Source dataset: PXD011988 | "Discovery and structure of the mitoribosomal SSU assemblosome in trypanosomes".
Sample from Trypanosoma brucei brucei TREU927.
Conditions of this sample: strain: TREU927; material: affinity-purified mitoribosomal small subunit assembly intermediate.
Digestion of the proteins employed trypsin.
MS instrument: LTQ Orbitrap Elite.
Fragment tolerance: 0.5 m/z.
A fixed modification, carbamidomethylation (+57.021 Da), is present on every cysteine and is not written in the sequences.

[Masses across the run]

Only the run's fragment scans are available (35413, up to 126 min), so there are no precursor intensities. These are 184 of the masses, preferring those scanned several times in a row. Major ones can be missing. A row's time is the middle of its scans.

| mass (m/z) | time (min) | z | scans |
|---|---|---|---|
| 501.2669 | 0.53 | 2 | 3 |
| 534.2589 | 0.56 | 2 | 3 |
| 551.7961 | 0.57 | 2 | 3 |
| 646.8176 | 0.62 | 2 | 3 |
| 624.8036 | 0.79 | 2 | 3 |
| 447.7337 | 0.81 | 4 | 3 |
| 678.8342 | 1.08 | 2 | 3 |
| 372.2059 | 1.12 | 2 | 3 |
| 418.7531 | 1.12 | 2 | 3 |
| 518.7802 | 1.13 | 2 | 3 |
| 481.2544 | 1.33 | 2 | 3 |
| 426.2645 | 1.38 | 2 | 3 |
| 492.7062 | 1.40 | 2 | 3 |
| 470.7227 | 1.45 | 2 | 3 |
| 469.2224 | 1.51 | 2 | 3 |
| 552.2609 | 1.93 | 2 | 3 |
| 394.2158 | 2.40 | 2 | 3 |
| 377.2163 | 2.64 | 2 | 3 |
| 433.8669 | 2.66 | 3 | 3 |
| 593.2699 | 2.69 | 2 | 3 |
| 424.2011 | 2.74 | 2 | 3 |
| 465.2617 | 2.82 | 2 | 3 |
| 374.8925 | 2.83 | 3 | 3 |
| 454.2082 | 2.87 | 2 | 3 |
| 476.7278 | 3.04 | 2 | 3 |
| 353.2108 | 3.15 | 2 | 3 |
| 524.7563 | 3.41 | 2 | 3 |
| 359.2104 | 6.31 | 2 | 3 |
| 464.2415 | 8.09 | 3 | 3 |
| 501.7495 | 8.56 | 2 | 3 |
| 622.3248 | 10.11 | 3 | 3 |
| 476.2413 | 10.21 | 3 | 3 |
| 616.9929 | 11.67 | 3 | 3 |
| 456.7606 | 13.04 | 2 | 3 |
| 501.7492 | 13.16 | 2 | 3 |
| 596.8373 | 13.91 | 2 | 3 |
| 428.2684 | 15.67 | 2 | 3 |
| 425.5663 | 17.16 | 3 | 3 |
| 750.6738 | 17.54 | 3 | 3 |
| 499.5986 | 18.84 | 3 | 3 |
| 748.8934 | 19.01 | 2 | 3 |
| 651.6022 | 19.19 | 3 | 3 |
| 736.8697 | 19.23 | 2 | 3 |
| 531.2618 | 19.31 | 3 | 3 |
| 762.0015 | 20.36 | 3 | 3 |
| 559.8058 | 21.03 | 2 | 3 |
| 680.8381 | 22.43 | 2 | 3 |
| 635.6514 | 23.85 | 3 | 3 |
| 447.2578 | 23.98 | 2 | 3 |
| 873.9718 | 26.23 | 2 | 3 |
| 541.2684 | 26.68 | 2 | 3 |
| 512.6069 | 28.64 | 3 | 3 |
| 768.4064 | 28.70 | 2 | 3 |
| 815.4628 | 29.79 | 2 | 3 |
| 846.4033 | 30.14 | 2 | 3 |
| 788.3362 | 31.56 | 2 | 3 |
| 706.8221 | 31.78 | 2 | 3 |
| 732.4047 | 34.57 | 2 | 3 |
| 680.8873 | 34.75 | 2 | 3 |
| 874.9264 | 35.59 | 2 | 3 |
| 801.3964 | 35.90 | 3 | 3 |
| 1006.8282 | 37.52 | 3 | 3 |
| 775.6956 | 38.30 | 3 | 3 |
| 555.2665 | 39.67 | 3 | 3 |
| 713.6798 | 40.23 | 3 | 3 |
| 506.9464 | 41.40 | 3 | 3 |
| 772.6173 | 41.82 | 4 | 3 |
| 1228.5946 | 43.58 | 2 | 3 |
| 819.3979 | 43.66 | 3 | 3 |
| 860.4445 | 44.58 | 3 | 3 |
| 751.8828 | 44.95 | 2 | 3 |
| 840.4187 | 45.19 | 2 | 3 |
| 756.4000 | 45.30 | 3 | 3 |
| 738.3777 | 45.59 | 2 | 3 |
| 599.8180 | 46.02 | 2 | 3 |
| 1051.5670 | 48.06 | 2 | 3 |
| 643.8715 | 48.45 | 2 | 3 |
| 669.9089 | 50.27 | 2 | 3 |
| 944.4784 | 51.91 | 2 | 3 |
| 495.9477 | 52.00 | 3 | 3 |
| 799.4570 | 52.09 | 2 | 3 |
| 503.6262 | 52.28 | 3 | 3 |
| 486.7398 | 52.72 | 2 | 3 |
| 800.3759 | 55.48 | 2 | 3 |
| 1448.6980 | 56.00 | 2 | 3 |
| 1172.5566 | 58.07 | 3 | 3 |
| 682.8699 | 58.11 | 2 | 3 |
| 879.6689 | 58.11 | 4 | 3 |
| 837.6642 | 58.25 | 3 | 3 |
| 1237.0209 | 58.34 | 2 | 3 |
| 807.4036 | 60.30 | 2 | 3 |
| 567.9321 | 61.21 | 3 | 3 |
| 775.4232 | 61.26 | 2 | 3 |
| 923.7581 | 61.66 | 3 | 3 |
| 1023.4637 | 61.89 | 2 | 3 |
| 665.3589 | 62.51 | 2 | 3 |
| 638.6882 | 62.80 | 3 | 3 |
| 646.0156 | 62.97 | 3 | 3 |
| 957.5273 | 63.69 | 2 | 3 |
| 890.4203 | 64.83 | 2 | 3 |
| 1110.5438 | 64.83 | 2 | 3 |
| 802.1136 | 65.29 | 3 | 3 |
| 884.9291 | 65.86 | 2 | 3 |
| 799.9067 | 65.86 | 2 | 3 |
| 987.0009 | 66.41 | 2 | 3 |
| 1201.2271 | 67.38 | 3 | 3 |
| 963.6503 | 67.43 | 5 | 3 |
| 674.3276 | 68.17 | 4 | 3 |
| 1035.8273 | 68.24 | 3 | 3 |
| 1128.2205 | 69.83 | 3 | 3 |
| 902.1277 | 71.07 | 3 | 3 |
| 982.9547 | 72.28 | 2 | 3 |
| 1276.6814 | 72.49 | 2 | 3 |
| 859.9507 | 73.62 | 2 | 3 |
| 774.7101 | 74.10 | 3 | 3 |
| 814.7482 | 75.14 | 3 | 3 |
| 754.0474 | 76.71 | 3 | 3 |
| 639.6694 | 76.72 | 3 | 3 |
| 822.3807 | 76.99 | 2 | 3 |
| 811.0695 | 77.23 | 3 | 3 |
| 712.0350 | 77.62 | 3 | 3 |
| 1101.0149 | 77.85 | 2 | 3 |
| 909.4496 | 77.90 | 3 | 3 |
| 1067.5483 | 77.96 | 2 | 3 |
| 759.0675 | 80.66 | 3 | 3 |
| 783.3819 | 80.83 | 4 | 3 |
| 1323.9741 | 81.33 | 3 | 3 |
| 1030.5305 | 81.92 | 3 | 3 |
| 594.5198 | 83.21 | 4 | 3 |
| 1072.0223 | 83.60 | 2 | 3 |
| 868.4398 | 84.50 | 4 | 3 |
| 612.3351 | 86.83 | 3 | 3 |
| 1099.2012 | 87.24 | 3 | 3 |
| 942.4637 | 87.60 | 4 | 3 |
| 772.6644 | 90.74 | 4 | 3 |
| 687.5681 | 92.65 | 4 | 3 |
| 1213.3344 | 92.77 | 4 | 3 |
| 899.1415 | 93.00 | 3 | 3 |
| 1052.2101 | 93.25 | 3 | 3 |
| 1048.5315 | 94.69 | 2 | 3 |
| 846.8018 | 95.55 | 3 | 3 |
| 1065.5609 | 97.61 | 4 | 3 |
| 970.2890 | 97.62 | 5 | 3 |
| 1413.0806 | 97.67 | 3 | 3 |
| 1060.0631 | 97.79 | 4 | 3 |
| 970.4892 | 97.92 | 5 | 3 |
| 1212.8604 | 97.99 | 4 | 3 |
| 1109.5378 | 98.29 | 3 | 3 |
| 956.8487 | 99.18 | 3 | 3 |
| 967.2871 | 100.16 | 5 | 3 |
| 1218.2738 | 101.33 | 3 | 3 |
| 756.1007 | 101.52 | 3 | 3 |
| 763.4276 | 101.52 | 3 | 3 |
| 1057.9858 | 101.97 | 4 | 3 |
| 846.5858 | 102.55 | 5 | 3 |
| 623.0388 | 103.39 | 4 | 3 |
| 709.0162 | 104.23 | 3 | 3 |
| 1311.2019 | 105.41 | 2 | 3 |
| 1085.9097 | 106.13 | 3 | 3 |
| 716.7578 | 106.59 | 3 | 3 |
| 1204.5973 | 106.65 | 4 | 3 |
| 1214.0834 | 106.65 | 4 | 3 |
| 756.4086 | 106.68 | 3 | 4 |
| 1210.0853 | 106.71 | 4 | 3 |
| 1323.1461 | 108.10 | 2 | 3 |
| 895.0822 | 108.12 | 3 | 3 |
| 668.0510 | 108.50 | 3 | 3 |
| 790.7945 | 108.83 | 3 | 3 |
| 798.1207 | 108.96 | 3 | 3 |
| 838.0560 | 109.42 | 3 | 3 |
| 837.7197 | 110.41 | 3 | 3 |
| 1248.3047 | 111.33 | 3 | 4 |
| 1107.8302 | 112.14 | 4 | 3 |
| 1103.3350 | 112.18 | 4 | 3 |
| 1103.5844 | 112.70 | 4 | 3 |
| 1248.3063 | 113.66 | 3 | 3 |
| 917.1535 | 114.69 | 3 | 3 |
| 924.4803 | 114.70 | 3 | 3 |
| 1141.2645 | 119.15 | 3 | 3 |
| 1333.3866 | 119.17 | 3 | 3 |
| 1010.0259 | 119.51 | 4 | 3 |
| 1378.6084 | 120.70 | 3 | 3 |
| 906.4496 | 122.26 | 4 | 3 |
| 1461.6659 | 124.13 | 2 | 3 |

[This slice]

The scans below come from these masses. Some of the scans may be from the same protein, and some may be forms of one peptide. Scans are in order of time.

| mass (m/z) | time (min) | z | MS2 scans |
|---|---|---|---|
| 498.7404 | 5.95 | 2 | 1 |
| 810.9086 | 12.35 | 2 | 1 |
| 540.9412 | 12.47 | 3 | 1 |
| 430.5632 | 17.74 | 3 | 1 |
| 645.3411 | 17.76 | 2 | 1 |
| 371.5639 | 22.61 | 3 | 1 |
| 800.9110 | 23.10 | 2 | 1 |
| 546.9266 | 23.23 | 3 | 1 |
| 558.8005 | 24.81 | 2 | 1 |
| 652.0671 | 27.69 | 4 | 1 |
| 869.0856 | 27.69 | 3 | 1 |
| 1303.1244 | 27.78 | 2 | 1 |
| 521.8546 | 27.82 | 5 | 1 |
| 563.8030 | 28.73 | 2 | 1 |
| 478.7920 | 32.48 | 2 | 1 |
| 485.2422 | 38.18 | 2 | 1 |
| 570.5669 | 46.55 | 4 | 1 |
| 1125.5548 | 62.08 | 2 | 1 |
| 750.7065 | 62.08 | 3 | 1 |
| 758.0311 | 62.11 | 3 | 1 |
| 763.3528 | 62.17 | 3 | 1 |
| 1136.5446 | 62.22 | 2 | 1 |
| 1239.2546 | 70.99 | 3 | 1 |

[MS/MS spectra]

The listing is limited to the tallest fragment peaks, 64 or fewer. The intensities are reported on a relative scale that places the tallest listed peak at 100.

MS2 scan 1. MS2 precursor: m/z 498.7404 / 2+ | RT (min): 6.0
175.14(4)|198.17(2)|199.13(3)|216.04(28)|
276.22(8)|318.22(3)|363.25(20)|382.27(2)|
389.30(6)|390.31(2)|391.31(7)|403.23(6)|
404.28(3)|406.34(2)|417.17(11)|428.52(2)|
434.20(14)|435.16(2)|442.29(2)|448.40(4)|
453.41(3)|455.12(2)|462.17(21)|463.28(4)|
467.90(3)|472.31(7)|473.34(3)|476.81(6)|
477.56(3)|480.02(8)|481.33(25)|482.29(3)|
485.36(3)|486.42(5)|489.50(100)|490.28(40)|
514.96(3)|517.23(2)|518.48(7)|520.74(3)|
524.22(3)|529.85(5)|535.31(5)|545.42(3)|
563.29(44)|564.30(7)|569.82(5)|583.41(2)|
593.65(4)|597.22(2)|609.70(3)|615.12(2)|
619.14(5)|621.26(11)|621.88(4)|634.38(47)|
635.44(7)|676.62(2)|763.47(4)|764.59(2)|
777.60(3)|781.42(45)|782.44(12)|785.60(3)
Assignments:
175.14,y1
198.17,b2-H2O
199.13,b2-NH3
216.04,b2
276.22,y2
363.25,b3
417.17,b4-NH3
434.20,b4
435.16,b4 iso1
462.17,y4
463.28,y4 iso1
489.50,precursor-H2O(2+)
517.23,b5-H2O
535.31,b5
563.29,y5
634.38,y6
635.44,y6 iso1
763.47,y7-H2O
764.59,y7-H2O iso1
781.42,y7
782.44,y7 iso1
Rank 1: TNFATGETR
Certainty: confident
Protein: A-kinase anchor protein 7-like phosphoesterase domain-containing protein (Tb11.01.5460, Q382E8)

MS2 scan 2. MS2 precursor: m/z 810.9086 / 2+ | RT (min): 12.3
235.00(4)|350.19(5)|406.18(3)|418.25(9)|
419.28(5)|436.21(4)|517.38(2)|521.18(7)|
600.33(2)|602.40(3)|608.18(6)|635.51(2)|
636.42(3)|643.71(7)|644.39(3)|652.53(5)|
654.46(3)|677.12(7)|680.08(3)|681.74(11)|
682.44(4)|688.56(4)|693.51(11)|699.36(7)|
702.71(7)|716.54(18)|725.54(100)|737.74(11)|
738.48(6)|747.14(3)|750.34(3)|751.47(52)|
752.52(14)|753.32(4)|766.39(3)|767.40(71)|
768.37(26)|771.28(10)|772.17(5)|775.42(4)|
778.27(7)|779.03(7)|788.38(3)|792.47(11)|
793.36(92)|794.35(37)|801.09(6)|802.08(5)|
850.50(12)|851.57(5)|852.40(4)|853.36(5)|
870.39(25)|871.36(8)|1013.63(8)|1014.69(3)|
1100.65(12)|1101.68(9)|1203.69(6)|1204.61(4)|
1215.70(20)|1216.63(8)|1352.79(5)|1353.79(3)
Assignments:
406.18,b4
418.25,y4
517.38,y5
521.18,b5
608.18,b6
636.42,y6-H2O
654.46,y6
693.51,b13-H2O(2+)
716.54,y13-H2O(2+)
725.54,y13(2+)
751.47,y7
752.52,y7 iso1
771.28,b7
772.17,b7 iso1
850.50,y8
851.57,y8 iso1
853.36,b8-NH3
870.39,b8
871.36,b8 iso1
1013.63,y9
1014.69,y9 iso1
1100.65,y10
1101.68,y10 iso1
1203.69,b11
1204.61,b11 iso1
1215.70,y11
1216.63,y11 iso1
1352.79,y12
1353.79,y12 iso1
Rank 1: GNPHDSYVPHVTVAK
Certainty: confident
Protein: A-kinase anchor protein 7-like phosphoesterase domain-containing protein (Tb11.01.5460, Q382E8)

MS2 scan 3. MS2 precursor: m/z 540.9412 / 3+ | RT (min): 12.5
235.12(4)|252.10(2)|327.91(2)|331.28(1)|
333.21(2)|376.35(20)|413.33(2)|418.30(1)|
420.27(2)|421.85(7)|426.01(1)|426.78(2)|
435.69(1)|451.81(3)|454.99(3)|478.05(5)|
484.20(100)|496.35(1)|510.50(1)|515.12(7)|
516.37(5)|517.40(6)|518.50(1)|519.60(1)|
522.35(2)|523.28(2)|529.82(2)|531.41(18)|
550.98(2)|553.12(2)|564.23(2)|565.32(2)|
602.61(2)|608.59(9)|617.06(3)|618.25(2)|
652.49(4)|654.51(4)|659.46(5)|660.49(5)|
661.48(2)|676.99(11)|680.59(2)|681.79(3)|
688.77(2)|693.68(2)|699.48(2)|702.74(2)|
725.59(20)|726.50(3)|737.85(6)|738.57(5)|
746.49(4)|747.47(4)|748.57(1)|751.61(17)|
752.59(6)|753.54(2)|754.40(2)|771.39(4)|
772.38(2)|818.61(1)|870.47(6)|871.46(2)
Same neutral mass as scan 2, at another charge and at about the same time. The peaks in common include scan 2's b7, b8, y5, y6, y7 and y13(2+).
Assignments:
376.35,y7(2+)
484.20,b9(2+) or y13(3+)
517.40,y5
518.50,y5 iso1
608.59,y11(2+)
654.51,y6
676.99,y12(2+)
725.59,y13(2+)
751.61,y7
752.59,y7 iso1
771.39,b7
772.38,b7 iso1
870.47,b8
871.46,b8 iso1
Rank 1: GNPHDSYVPHVTVAK
Certainty: confident
Protein: A-kinase anchor protein 7-like phosphoesterase domain-containing protein (Tb11.01.5460, Q382E8)

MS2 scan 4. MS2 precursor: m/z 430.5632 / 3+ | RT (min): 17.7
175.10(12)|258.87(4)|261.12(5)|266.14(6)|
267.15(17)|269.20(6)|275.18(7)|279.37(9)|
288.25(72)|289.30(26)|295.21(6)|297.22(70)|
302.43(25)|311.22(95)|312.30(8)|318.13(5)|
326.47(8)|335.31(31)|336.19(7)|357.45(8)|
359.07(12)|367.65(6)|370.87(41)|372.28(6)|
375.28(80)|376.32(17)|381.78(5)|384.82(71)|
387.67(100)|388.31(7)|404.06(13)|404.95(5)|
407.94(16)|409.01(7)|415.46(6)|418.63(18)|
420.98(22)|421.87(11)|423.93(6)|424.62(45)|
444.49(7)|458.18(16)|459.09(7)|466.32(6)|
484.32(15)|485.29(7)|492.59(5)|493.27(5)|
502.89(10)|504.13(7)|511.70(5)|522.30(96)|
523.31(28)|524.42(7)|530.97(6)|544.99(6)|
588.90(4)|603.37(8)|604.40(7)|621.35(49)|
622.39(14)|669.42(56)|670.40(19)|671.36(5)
Assignments:
175.10,y1
269.20,b2-NH3
288.25,y2
302.43,b5-H2O(2+)
311.22,b5(2+)
335.31,y5(2+)
375.28,y3
376.32,y3 iso1
384.82,b6(2+)
387.67,y9(3+)
404.06,y6(2+)
424.62,precursor-H2O(3+)
458.18,b7(2+)
466.32,b4-H2O
484.32,b4
485.29,b4 iso1
502.89,y8(2+)
522.30,y4
523.31,y4 iso1
603.37,b5-H2O
621.35,b5
622.39,b5 iso1
669.42,y5
670.40,y5 iso1
Rank 1: ERPTHFFSLR
Certainty: confident
Protein: A-kinase anchor protein 7-like phosphoesterase domain-containing protein (Tb11.01.5460, Q382E8)

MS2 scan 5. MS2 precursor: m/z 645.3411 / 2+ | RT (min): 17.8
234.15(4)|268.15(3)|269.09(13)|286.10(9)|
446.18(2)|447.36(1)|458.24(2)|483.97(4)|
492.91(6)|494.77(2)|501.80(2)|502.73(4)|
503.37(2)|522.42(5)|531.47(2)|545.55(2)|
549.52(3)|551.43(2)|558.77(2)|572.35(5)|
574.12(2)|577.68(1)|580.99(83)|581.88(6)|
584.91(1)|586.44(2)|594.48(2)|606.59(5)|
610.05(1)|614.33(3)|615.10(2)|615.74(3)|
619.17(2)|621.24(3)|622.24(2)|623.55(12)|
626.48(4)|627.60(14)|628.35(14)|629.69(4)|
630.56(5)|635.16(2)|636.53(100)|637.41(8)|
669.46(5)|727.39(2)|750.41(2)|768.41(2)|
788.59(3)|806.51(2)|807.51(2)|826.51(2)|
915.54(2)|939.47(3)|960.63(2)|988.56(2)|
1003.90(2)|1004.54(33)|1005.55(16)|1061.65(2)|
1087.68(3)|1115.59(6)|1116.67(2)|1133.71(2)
The same neutral mass as scan 4, in a different charge state and at about the same time. Recurring here: that scan's b5, y4 and y5.
Assignments:
268.15,b2-H2O
269.09,b2-NH3
286.10,b2
522.42,y4
580.99,y9(2+)
621.24,b5
636.53,precursor-H2O(2+)
669.46,y5
768.41,b6
806.51,y6
915.54,b7
1004.54,y8
1005.55,y8 iso1
1087.68,a9
1115.59,b9
1116.67,b9 iso1
Rank 1: ERPTHFFSLR
Certainty: confident
Protein: A-kinase anchor protein 7-like phosphoesterase domain-containing protein (Tb11.01.5460, Q382E8)

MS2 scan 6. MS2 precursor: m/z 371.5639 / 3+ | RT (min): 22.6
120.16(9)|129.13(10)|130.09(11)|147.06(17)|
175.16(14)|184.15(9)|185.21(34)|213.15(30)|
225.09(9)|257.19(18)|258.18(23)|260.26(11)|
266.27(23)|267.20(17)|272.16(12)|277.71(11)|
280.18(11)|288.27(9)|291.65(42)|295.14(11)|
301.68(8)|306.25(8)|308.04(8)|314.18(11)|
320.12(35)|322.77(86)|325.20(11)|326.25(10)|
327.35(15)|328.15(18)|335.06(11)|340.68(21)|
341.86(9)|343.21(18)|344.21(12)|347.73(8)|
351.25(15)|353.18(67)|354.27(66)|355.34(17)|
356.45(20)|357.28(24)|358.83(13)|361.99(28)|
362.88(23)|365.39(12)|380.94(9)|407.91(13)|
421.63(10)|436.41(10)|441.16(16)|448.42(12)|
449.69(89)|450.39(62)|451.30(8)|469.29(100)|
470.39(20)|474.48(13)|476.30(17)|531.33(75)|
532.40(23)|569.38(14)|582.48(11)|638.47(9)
Assignments:
147.06,y1
260.26,y2
266.27,y5(2+)
291.65,b6(2+)
320.12,b7(2+)
322.77,y6(2+)
353.18,b4-NH3
469.29,b5
470.39,b5 iso1
531.33,y5
532.40,y5 iso1
582.48,b6
Rank 1: RVGGVLGVDLK
Certainty: confident
Protein: A-kinase anchor protein 7-like phosphoesterase domain-containing protein (Tb11.01.5460, Q382E8)

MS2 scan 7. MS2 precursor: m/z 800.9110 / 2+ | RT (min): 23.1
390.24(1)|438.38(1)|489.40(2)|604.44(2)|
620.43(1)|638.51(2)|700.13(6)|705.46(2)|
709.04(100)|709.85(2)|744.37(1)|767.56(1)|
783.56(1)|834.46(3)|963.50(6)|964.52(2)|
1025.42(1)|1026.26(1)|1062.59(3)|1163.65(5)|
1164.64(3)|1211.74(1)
Assignments:
438.38,b5
489.40,y4
604.44,y5
620.43,b7-H2O
638.51,b7
700.13,y13-H2O(2+)
705.46,y6
709.04,y13(2+)
767.56,b8
834.46,y7
963.50,y8
964.52,y8 iso1
1062.59,y9
1163.65,y10
1164.64,y10 iso1
1211.74,b12
Rank 1: IAPGVTVEETDVQSR
Certainty: confident
Protein: A-kinase anchor protein 7-like phosphoesterase domain-containing protein (Tb11.01.5460, Q382E8)

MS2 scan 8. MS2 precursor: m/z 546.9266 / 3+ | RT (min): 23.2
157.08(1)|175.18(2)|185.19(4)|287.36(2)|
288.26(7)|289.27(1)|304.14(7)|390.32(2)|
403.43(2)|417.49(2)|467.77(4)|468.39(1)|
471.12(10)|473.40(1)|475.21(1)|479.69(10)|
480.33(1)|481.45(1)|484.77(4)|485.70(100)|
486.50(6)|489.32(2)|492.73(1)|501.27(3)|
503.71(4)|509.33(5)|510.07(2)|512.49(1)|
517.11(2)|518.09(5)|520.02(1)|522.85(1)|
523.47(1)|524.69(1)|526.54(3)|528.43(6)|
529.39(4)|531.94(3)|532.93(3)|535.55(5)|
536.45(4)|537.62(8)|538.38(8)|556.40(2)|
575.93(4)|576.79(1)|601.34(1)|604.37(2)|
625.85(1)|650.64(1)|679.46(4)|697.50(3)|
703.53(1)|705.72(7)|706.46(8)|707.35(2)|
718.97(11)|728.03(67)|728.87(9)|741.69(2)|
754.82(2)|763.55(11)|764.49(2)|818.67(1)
Assignments:
175.18,y1
185.19,b2
390.32,y3
403.43,b8(2+)
467.77,b9(2+)
471.12,y4-H2O
489.32,y4
501.27,y8(2+)
575.93,b11(2+)
679.46,y12(2+)
718.97,y13-H2O(2+)
728.03,y13(2+)
763.55,y14(2+)
Rank 1: IAPGVTVEETDVQSR plus a calcium ion in place of two protons (+37.947 Da), site not determined
Certainty: probable
Protein: A-kinase anchor protein 7-like phosphoesterase domain-containing protein (Tb11.01.5460, Q382E8)

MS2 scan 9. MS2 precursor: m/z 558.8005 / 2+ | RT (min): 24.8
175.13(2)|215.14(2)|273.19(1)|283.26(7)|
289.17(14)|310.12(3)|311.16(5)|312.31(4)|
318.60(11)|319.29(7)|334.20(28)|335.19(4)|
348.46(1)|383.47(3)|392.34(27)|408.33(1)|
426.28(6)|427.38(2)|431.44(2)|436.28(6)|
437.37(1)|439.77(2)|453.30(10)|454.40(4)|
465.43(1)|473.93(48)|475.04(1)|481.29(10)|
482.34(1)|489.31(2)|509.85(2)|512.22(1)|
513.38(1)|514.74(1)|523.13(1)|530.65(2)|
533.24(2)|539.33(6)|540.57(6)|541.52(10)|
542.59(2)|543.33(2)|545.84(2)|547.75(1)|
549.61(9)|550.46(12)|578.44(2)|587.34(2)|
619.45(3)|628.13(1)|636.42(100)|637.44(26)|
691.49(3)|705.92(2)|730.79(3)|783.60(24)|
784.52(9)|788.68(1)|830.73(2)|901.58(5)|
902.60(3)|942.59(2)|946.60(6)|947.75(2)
Assignments:
318.60,y5(2+)
334.20,b3
392.34,y6(2+)
426.28,y3
427.38,y3 iso1
453.30,a4
473.93,y7(2+)
481.29,b4
482.34,b4 iso1
539.33,y4
549.61,precursor-H2O(2+)
619.45,y5-NH3
636.42,y5
637.44,y5 iso1
691.49,b6
783.60,y6
784.52,y6 iso1
946.60,y7
947.75,y7 iso1
Rank 1: GLYFPINHR
Certainty: confident
Protein: A-kinase anchor protein 7-like phosphoesterase domain-containing protein (Tb11.01.5460, Q382E8)

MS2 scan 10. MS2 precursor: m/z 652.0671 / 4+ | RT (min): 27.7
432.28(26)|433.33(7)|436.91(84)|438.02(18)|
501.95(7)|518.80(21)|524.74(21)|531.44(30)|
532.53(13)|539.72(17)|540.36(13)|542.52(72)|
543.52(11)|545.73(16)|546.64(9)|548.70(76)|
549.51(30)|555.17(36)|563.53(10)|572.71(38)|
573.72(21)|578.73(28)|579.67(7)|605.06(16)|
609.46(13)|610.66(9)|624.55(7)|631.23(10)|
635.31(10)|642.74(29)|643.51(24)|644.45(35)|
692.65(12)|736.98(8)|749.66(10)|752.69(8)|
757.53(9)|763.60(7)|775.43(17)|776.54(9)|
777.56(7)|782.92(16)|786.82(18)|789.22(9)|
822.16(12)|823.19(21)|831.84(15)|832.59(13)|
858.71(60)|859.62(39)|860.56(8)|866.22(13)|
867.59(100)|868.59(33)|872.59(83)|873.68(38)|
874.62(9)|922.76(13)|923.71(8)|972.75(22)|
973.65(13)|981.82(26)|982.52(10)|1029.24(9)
Assignments:
432.28,y4
433.33,y4 iso1
436.91,y8(2+)
501.95,b12(3+)
531.44,y5
532.53,y5 iso1
555.17,b13(3+) or b9(2+)
631.23,b5-H2O
644.45,y6
757.53,y7-H2O
775.43,y7
776.54,y7 iso1
831.84,b13(2+)
866.22,y15(2+)
867.59,b14(2+)
872.59,y8
873.68,y8 iso1
922.76,y16(2+)
981.82,b16(2+)
Rank 1: EMHNHLLFSHQQCAPMLVSPTK
Certainty: confident
Protein: A-kinase anchor protein 7-like phosphoesterase domain-containing protein (Tb11.01.5460, Q382E8)

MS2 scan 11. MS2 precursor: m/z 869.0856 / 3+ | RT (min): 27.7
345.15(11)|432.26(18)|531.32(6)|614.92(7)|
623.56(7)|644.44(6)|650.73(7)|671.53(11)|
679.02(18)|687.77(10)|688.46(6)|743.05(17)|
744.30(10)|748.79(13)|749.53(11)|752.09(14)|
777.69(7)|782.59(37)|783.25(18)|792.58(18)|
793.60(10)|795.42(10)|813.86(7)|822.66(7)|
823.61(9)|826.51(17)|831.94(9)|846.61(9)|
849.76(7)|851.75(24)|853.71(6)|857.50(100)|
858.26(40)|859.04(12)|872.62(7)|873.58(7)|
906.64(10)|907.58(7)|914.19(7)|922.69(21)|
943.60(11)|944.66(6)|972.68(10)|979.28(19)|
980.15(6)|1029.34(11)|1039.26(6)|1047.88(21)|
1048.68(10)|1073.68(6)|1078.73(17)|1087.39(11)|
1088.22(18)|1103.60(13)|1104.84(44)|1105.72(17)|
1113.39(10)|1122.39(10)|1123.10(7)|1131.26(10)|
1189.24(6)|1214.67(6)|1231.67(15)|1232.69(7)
The same neutral mass as scan 10, in a different charge state and at about the same time. The peaks in common include that scan's b13(2+), y4, y5, y6, y8 and y16(2+).
Assignments:
345.15,y3
432.26,y4
531.32,y5
644.44,y6
671.53,y12-H2O(2+)
679.02,b11-H2O(2+)
687.77,b11(2+)
743.05,b12-H2O(2+)
752.09,b12(2+)
782.59,y20(3+)
792.58,y14(2+)
831.94,b13(2+)
872.62,y8
922.69,y16(2+)
943.60,y9
944.66,y9 iso1
972.68,b16-H2O(2+)
979.28,y17(2+)
1047.88,y18(2+)
1078.73,b18-H2O(2+)
1103.60,y10
1104.84,y19(2+)
1131.26,b19(2+)
1214.67,y11-NH3
1231.67,y11
1232.69,y11 iso1
Rank 1: EMHNHLLFSHQQCAPMLVSPTK
Certainty: confident
Protein: A-kinase anchor protein 7-like phosphoesterase domain-containing protein (Tb11.01.5460, Q382E8)

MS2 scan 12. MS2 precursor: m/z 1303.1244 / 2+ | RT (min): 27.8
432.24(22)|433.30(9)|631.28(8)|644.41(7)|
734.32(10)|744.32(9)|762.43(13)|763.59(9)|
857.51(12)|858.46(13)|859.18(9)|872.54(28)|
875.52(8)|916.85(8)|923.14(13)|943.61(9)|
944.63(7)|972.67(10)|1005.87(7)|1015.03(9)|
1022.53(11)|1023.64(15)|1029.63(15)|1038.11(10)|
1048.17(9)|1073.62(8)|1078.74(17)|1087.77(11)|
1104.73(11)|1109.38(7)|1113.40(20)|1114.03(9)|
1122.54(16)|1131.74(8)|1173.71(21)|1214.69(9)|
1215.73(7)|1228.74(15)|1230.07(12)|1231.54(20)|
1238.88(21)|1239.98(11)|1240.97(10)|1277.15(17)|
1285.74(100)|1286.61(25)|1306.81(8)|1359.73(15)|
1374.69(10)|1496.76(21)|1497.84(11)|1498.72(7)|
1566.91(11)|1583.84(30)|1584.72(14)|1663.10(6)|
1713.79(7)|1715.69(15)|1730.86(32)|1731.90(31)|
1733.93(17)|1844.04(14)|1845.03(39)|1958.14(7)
The same neutral mass as scan 11, at another charge and at about the same time. The peaks in common include scan 11's y4, y6, y8, y9, y11 and y19(2+).
Assignments:
432.24,y4
433.30,y4 iso1
631.28,b5-H2O
644.41,y6
734.32,a6
744.32,b6-H2O
762.43,b6
857.51,b7-H2O
858.46,b7-NH3
872.54,y8
875.52,b7
943.61,y9
1022.53,b8
1038.11,b17(2+)
1087.77,b18(2+)
1104.73,y19(2+)
1109.38,b9
1214.69,y11-NH3
1215.73,y11-NH3 iso1
1228.74,b10-H2O
1231.54,y11
1238.88,y21(2+)
1359.73,y12
1374.69,b11
1496.76,y13
1497.84,y13 iso1
1583.84,y14
1584.72,y14 iso1
1713.79,y15-NH3
1730.86,y15
1731.90,y15 iso1
1733.93,b14
1844.04,y16
Rank 1: EMHNHLLFSHQQCAPMLVSPTK
Certainty: confident
Protein: A-kinase anchor protein 7-like phosphoesterase domain-containing protein (Tb11.01.5460, Q382E8)

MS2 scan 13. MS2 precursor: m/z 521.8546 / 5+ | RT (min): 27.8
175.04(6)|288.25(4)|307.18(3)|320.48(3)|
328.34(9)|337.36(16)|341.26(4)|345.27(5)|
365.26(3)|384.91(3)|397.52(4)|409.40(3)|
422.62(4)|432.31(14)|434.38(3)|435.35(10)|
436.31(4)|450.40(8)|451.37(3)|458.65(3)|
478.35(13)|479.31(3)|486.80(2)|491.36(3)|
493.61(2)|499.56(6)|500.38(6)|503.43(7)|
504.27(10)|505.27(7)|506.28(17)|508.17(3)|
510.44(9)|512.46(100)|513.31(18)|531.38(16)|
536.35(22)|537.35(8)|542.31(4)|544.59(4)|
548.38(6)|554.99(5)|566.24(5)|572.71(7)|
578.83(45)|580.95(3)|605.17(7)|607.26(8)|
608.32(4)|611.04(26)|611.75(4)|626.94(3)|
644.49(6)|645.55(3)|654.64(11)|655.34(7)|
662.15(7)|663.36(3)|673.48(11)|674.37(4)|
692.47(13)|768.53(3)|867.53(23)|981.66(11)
Same neutral mass as scan 11, at another charge and at about the same time. Shared peaks include that scan's y3, y4, y5 and y6.
Assignments:
328.34,y3-NH3
345.27,y3
432.31,y4
531.38,y5
578.83,b14(3+)
607.26,y11-H2O(2+)
611.04,b15(3+)
644.49,y6
645.55,y6 iso1
692.47,b17(3+)
867.53,b14(2+)
981.66,b16(2+)
Rank 1: EMHNHLLFSHQQCAPMLVSPTK
Certainty: probable
Protein: A-kinase anchor protein 7-like phosphoesterase domain-containing protein (Tb11.01.5460, Q382E8)

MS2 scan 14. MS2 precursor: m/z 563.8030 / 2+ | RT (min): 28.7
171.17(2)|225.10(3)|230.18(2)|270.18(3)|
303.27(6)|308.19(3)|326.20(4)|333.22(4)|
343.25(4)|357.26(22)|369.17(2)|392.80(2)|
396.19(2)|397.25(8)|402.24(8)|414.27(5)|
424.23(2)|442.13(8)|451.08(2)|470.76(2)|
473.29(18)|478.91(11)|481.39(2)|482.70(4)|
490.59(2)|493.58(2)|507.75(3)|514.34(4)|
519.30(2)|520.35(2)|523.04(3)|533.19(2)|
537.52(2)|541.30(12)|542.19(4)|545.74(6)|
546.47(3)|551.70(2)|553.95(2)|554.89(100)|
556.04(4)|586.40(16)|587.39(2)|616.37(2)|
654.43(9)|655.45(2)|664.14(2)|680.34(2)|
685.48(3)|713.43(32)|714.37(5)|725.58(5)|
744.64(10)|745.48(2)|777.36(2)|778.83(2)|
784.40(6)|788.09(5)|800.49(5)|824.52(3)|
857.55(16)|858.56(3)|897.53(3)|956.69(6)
Assignments:
326.20,b3-NH3
333.22,y3
343.25,b3
357.26,y6(2+)
392.80,y7(2+)
397.25,b4-NH3
414.27,b4
519.30,y4
554.89,precursor-H2O(2+)
616.37,y5
713.43,y6
714.37,y6 iso1
784.40,y7
897.53,y8
Rank 1: QTIAPPWSAR
Certainty: probable
Protein: A-kinase anchor protein 7-like phosphoesterase domain-containing protein (Tb11.01.5460, Q382E8)

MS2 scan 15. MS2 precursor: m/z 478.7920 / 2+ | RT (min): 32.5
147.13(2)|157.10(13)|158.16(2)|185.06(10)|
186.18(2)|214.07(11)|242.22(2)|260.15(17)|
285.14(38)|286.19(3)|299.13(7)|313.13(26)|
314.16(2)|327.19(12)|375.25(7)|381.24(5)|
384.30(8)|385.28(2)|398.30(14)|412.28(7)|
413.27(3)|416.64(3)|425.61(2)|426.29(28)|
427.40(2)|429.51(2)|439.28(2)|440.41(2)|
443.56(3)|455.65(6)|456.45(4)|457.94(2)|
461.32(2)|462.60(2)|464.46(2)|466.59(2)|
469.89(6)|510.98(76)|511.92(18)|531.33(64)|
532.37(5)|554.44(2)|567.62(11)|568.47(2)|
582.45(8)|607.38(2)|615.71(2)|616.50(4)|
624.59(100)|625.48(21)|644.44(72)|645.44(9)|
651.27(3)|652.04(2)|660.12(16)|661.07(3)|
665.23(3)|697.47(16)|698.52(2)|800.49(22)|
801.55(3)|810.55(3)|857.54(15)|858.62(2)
Against scan 6, this peptide measures about 156.10 Da lighter. The peaks in common include scan 6's y1, y2 and y5. Moved by the same mass: scan 6's b5 to 313.13 (b4 here), b6 to 426.29 (b5 here).
Assignments:
147.13,y1
157.10,b2
214.07,b3
242.22,y2-H2O
260.15,y2
285.14,a4
313.13,b4
375.25,y3
398.30,a5
426.29,b5
427.40,b5 iso1
469.89,precursor-H2O(2+)
531.33,y5
532.37,y5 iso1
582.45,b7
644.44,y6
645.44,y6 iso1
697.47,b8
698.52,b8 iso1
800.49,y8
801.55,y8 iso1
810.55,b9
857.54,y9
858.62,y9 iso1
Rank 1: VGGVLGVDLK
Certainty: confident
Protein: A-kinase anchor protein 7-like phosphoesterase domain-containing protein (Tb11.01.5460, Q382E8)

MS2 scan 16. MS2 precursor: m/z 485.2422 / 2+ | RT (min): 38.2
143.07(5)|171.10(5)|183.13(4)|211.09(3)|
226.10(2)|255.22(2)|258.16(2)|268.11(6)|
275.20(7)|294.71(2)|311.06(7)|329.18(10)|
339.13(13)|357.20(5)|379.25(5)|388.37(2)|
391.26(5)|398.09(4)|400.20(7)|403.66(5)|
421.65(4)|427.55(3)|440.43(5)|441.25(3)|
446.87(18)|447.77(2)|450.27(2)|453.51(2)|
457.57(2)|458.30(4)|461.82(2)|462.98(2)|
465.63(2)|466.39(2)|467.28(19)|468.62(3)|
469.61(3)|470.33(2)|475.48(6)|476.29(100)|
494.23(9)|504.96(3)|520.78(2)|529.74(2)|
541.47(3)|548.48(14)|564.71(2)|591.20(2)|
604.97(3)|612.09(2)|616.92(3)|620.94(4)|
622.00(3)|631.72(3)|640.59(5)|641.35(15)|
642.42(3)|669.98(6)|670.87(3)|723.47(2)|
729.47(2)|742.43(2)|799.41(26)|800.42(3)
Assignments:
143.07,a2
171.10,b2
329.18,b4
379.25,y3
458.30,b5-H2O
494.23,y4
641.35,y5
642.42,y5 iso1
742.43,y6
799.41,y7
800.42,y7 iso1
Rank 1: GLGTFDFGR
Certainty: confident
Protein: A-kinase anchor protein 7-like phosphoesterase domain-containing protein (Tb11.01.5460, Q382E8)

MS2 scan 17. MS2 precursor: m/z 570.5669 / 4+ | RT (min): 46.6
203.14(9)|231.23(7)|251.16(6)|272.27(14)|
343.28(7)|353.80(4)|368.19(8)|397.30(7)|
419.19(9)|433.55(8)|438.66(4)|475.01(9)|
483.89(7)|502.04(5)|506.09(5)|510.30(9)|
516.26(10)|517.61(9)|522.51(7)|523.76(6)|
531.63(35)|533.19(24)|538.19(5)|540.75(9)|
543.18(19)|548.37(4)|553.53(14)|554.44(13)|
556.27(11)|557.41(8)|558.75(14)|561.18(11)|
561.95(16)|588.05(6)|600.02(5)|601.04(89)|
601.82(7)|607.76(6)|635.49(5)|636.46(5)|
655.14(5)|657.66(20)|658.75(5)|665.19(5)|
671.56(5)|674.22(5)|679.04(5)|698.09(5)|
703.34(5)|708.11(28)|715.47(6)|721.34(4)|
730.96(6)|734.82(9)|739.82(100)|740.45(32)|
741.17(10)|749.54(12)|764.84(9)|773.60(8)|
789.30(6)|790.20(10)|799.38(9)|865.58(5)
Assignments:
251.16,b2
433.55,b8(2+)
516.26,y13(3+)
531.63,b10-H2O(2+)
540.75,b10(2+)
601.04,y10(2+)
635.49,b6
657.66,y11(2+)
708.11,y12(2+)
865.58,b8
Rank 1: LHITLGVMTIPENSREELVK
Certainty: probable
Protein: A-kinase anchor protein 7-like phosphoesterase domain-containing protein (Tb11.01.5460, Q382E8)

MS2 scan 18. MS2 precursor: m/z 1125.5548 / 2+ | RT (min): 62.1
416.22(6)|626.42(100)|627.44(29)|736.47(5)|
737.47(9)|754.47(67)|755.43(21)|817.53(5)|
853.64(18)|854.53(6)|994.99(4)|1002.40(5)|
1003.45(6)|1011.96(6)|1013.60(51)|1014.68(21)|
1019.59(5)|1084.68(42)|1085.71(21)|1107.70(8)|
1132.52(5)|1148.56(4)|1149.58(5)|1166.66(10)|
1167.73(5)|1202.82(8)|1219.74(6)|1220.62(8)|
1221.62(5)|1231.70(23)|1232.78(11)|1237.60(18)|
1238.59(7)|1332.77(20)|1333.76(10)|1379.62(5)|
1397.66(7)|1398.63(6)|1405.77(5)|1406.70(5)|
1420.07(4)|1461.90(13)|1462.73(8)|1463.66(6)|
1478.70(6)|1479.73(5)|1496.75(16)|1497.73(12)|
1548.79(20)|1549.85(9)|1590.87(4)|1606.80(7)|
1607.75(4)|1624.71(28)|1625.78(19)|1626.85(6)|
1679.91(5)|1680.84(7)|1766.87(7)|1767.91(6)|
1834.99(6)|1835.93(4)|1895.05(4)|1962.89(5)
Assignments:
416.22,y3
626.42,y5
627.44,y5 iso1
736.47,y6-H2O
737.47,y6-NH3
754.47,y6
755.43,y6 iso1
853.64,y7
854.53,y7 iso1
1002.40,b9-NH3
1011.96,y17(2+)
1013.60,y8
1014.68,y8 iso1
1019.59,b9
1084.68,y9
1085.71,y9 iso1
1148.56,b10-H2O
1149.58,b10-NH3
1166.66,b10
1167.73,b10 iso1
1220.62,b11-NH3
1221.62,b11-NH3 iso1
1231.70,y10
1232.78,y10 iso1
1237.60,b11
1238.59,b11 iso1
1332.77,y11
1333.76,y11 iso1
1379.62,b12-H2O
1397.66,b12
1398.63,b12 iso1
1461.90,y12
1462.73,y12 iso1
1478.70,b13-H2O
1496.75,b13
1497.73,b13 iso1
1548.79,y13
1549.85,y13 iso1
1606.80,b14-H2O
1624.71,b14
1625.78,b14 iso1
1679.91,y14
1766.87,y15
1767.91,y15 iso1
1834.99,b16
1835.93,b16 iso1
1895.05,y16
1962.89,b17
Rank 1: NIQQSMSETFACVQPLQLR
Certainty: confident
Protein: A-kinase anchor protein 7-like phosphoesterase domain-containing protein (Tb11.01.5460, Q382E8)

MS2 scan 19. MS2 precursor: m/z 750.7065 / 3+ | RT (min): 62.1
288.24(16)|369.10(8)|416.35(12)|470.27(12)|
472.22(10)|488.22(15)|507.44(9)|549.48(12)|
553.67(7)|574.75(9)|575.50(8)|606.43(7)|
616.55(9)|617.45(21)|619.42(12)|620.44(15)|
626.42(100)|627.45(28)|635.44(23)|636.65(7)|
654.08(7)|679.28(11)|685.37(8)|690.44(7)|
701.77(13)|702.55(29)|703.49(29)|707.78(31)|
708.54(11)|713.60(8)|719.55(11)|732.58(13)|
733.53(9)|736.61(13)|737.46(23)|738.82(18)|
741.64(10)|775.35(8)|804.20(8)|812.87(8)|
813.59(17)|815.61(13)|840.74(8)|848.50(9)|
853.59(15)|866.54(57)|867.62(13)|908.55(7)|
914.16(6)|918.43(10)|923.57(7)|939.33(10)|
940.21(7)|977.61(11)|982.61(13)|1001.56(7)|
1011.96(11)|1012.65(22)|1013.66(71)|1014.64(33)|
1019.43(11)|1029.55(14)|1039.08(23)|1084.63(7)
Same neutral mass as scan 18, in a different charge state and at about the same time. Shared peaks include that scan's b9, y3, y5, y7, y8, y9 and y17(2+).
Assignments:
288.24,y2
416.35,y3
507.44,y8(2+)
616.55,y10(2+)
619.42,b11(2+)
626.42,y5
627.45,y5 iso1
685.37,b6-NH3
690.44,b12-H2O(2+)
737.46,y6-NH3
812.87,b14(2+)
840.74,y14(2+)
853.59,y7
918.43,b8
1001.56,b9-H2O
1011.96,y17(2+)
1013.66,y8
1014.64,y8 iso1
1019.43,b9
1029.55,b18-H2O(2+)
1084.63,y9
Rank 1: NIQQSMSETFACVQPLQLR
Certainty: confident
Protein: A-kinase anchor protein 7-like phosphoesterase domain-containing protein (Tb11.01.5460, Q382E8)

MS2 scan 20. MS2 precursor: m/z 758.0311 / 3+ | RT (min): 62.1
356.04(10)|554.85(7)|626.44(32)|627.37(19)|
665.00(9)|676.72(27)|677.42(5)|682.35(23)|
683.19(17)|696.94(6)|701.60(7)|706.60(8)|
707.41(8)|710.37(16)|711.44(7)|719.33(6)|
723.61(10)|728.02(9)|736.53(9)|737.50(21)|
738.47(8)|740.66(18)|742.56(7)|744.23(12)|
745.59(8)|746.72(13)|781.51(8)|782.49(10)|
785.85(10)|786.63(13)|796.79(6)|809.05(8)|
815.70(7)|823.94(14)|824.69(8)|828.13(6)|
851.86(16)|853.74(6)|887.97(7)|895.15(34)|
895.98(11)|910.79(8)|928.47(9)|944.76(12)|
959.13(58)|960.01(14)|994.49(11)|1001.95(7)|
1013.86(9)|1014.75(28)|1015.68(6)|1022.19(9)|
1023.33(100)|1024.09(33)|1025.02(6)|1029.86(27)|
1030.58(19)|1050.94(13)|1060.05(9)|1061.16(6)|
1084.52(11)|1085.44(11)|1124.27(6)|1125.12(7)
Assignments: no assignments
Rank 1: no confident match

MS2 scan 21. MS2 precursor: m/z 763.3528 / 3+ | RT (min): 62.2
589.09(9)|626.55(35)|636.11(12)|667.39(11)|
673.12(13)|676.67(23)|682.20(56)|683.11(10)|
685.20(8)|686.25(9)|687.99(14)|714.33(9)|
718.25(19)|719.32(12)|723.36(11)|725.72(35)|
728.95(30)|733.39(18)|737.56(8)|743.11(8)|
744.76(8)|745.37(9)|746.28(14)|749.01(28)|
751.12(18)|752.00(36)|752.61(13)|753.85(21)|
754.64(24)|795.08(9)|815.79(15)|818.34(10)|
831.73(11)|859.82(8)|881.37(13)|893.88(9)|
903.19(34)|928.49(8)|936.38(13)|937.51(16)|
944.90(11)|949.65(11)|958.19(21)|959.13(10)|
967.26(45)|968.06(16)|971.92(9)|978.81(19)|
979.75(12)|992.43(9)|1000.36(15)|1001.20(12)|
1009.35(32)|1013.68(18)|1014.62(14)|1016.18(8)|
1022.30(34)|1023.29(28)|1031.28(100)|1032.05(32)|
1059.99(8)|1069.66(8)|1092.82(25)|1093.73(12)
Assignments:
626.55,y5
737.56,y6-NH3
754.64,y6
859.82,y14(2+)
903.19,y15(2+)
967.26,y16(2+)
1013.68,y8
1014.62,y8 iso1
1031.28,y17(2+)
Rank 1: NIQQSMSETFACVQPLQLR with a calcium ion in place of two protons (+37.947 Da) (unlocalised)
Certainty: possible
Protein: A-kinase anchor protein 7-like phosphoesterase domain-containing protein (Tb11.01.5460, Q382E8), if the peptide is right

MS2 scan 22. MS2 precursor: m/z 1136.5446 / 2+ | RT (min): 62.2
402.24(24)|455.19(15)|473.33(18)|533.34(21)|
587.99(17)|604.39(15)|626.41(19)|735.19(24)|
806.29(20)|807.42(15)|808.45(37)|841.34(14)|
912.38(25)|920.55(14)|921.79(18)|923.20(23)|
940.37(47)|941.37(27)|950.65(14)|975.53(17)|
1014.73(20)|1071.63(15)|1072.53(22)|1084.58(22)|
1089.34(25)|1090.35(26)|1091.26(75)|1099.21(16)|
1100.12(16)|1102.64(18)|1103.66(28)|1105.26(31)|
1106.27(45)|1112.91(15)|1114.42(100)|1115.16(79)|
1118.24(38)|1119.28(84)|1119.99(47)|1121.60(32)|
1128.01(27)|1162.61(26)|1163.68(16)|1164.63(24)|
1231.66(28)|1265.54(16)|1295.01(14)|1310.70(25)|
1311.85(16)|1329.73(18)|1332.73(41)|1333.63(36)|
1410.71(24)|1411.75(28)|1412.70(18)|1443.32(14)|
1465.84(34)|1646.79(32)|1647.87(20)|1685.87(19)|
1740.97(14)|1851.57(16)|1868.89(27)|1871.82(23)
Assignments:
626.41,y5
912.38,a8
923.20,b8-NH3
940.37,b8
941.37,b8 iso1
1084.58,y9
1231.66,y10
1332.73,y11
1333.63,y11 iso1
1646.79,b14
1647.87,b14 iso1
Rank 1: NIQQSMSETFACVQPLQLR, carrying a sodium ion in place of a proton (+21.982 Da) at an undetermined site
Certainty: unlikely
Protein: A-kinase anchor protein 7-like phosphoesterase domain-containing protein (Tb11.01.5460, Q382E8), if the peptide is right

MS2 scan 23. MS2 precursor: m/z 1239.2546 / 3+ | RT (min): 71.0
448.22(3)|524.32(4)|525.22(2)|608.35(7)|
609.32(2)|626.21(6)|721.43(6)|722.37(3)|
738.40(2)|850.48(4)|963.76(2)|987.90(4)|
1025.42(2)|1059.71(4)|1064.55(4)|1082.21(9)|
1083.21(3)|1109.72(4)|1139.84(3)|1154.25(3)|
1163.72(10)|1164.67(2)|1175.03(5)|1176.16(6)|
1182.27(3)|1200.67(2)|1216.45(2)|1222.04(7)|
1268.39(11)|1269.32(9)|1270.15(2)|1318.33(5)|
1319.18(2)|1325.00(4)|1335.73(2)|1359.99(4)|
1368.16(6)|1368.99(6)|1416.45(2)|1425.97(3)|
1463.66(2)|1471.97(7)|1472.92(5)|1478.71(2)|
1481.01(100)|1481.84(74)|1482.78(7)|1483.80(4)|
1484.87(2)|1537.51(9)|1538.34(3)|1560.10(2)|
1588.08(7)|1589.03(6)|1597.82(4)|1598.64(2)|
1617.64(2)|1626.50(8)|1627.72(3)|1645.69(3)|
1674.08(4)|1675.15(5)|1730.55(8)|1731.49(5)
Assignments:
448.22,y3
524.32,b5-H2O
738.40,b7-H2O
850.48,y7
1064.55,y9
1082.21,y18(2+)
1139.84,y19(2+)
1163.72,y10
1175.03,y20(2+)
1268.39,y21(2+) or b22-H2O(2+)
1335.73,y12
1481.01,y25(2+)
1537.51,y26(2+)
1588.08,y27(2+)
1597.82,y14
1598.64,y14 iso1
1674.08,y29(2+)
1730.55,y30(2+)
Rank 1: QQLGDTIPQSLWADYQHHDFGDVTLSTVDLCR
Certainty: confident
Protein: A-kinase anchor protein 7-like phosphoesterase domain-containing protein (Tb11.01.5460, Q382E8)

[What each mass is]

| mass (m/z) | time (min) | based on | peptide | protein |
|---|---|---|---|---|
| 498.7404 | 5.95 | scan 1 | TNFATGETR | A-kinase anchor protein 7-like phosphoesterase domain-containing protein (Q382E8) |
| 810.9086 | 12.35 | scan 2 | GNPHDSYVPHVTVAK | A-kinase anchor protein 7-like phosphoesterase domain-containing protein (Q382E8) |
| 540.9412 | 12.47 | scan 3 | GNPHDSYVPHVTVAK | A-kinase anchor protein 7-like phosphoesterase domain-containing protein (Q382E8) |
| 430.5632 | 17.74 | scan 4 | ERPTHFFSLR | A-kinase anchor protein 7-like phosphoesterase domain-containing protein (Q382E8) |
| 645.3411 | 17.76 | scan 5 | ERPTHFFSLR | A-kinase anchor protein 7-like phosphoesterase domain-containing protein (Q382E8) |
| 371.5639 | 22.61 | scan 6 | RVGGVLGVDLK | A-kinase anchor protein 7-like phosphoesterase domain-containing protein (Q382E8) |
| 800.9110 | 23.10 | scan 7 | IAPGVTVEETDVQSR | A-kinase anchor protein 7-like phosphoesterase domain-containing protein (Q382E8) |
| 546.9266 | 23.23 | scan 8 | IAPGVTVEETDVQSR with a calcium ion in place of two protons (+37.947 Da); the site is not settled | A-kinase anchor protein 7-like phosphoesterase domain-containing protein (Q382E8) |
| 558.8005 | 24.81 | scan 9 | GLYFPINHR | A-kinase anchor protein 7-like phosphoesterase domain-containing protein (Q382E8) |
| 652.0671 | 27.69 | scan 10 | EMHNHLLFSHQQCAPMLVSPTK | A-kinase anchor protein 7-like phosphoesterase domain-containing protein (Q382E8) |
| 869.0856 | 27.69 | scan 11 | EMHNHLLFSHQQCAPMLVSPTK | A-kinase anchor protein 7-like phosphoesterase domain-containing protein (Q382E8) |
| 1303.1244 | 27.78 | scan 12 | EMHNHLLFSHQQCAPMLVSPTK | A-kinase anchor protein 7-like phosphoesterase domain-containing protein (Q382E8) |
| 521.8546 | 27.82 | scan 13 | EMHNHLLFSHQQCAPMLVSPTK | A-kinase anchor protein 7-like phosphoesterase domain-containing protein (Q382E8) |
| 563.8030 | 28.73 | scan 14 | QTIAPPWSAR | A-kinase anchor protein 7-like phosphoesterase domain-containing protein (Q382E8) |
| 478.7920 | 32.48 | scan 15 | VGGVLGVDLK | A-kinase anchor protein 7-like phosphoesterase domain-containing protein (Q382E8) |
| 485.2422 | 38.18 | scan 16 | GLGTFDFGR | A-kinase anchor protein 7-like phosphoesterase domain-containing protein (Q382E8) |
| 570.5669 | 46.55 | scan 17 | LHITLGVMTIPENSREELVK | A-kinase anchor protein 7-like phosphoesterase domain-containing protein (Q382E8) |
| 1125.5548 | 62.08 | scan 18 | NIQQSMSETFACVQPLQLR | A-kinase anchor protein 7-like phosphoesterase domain-containing protein (Q382E8) |
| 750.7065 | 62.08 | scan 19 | NIQQSMSETFACVQPLQLR | A-kinase anchor protein 7-like phosphoesterase domain-containing protein (Q382E8) |
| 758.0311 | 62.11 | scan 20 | unknown | - |
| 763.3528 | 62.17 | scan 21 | NIQQSMSETFACVQPLQLR plus a calcium ion in place of two protons (+37.947 Da), site not determined (only a guess) | A-kinase anchor protein 7-like phosphoesterase domain-containing protein (Q382E8), if the peptide is right |
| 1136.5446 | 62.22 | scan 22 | NIQQSMSETFACVQPLQLR plus a sodium ion in place of a proton (+21.982 Da), site not determined (only a guess) | A-kinase anchor protein 7-like phosphoesterase domain-containing protein (Q382E8), if the peptide is right |
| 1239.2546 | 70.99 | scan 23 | QQLGDTIPQSLWADYQHHDFGDVTLSTVDLCR | A-kinase anchor protein 7-like phosphoesterase domain-containing protein (Q382E8) |

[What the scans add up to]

- Scans 1, 2, 3, 4, 5, 6, 7, 8, 9, 10, 11, 12, 13, 14, 15, 16, 17, 18, 19 and 23: 13 peptides of A-kinase anchor protein 7-like phosphoesterase domain-containing protein (Tb11.01.5460, Q382E8). These scans cover residues 15-23, 29-43, 50-78, 91-151, 154-162, 187-212 and 219-250 of its 268 residues. Scans 21 and 22 may belong here too.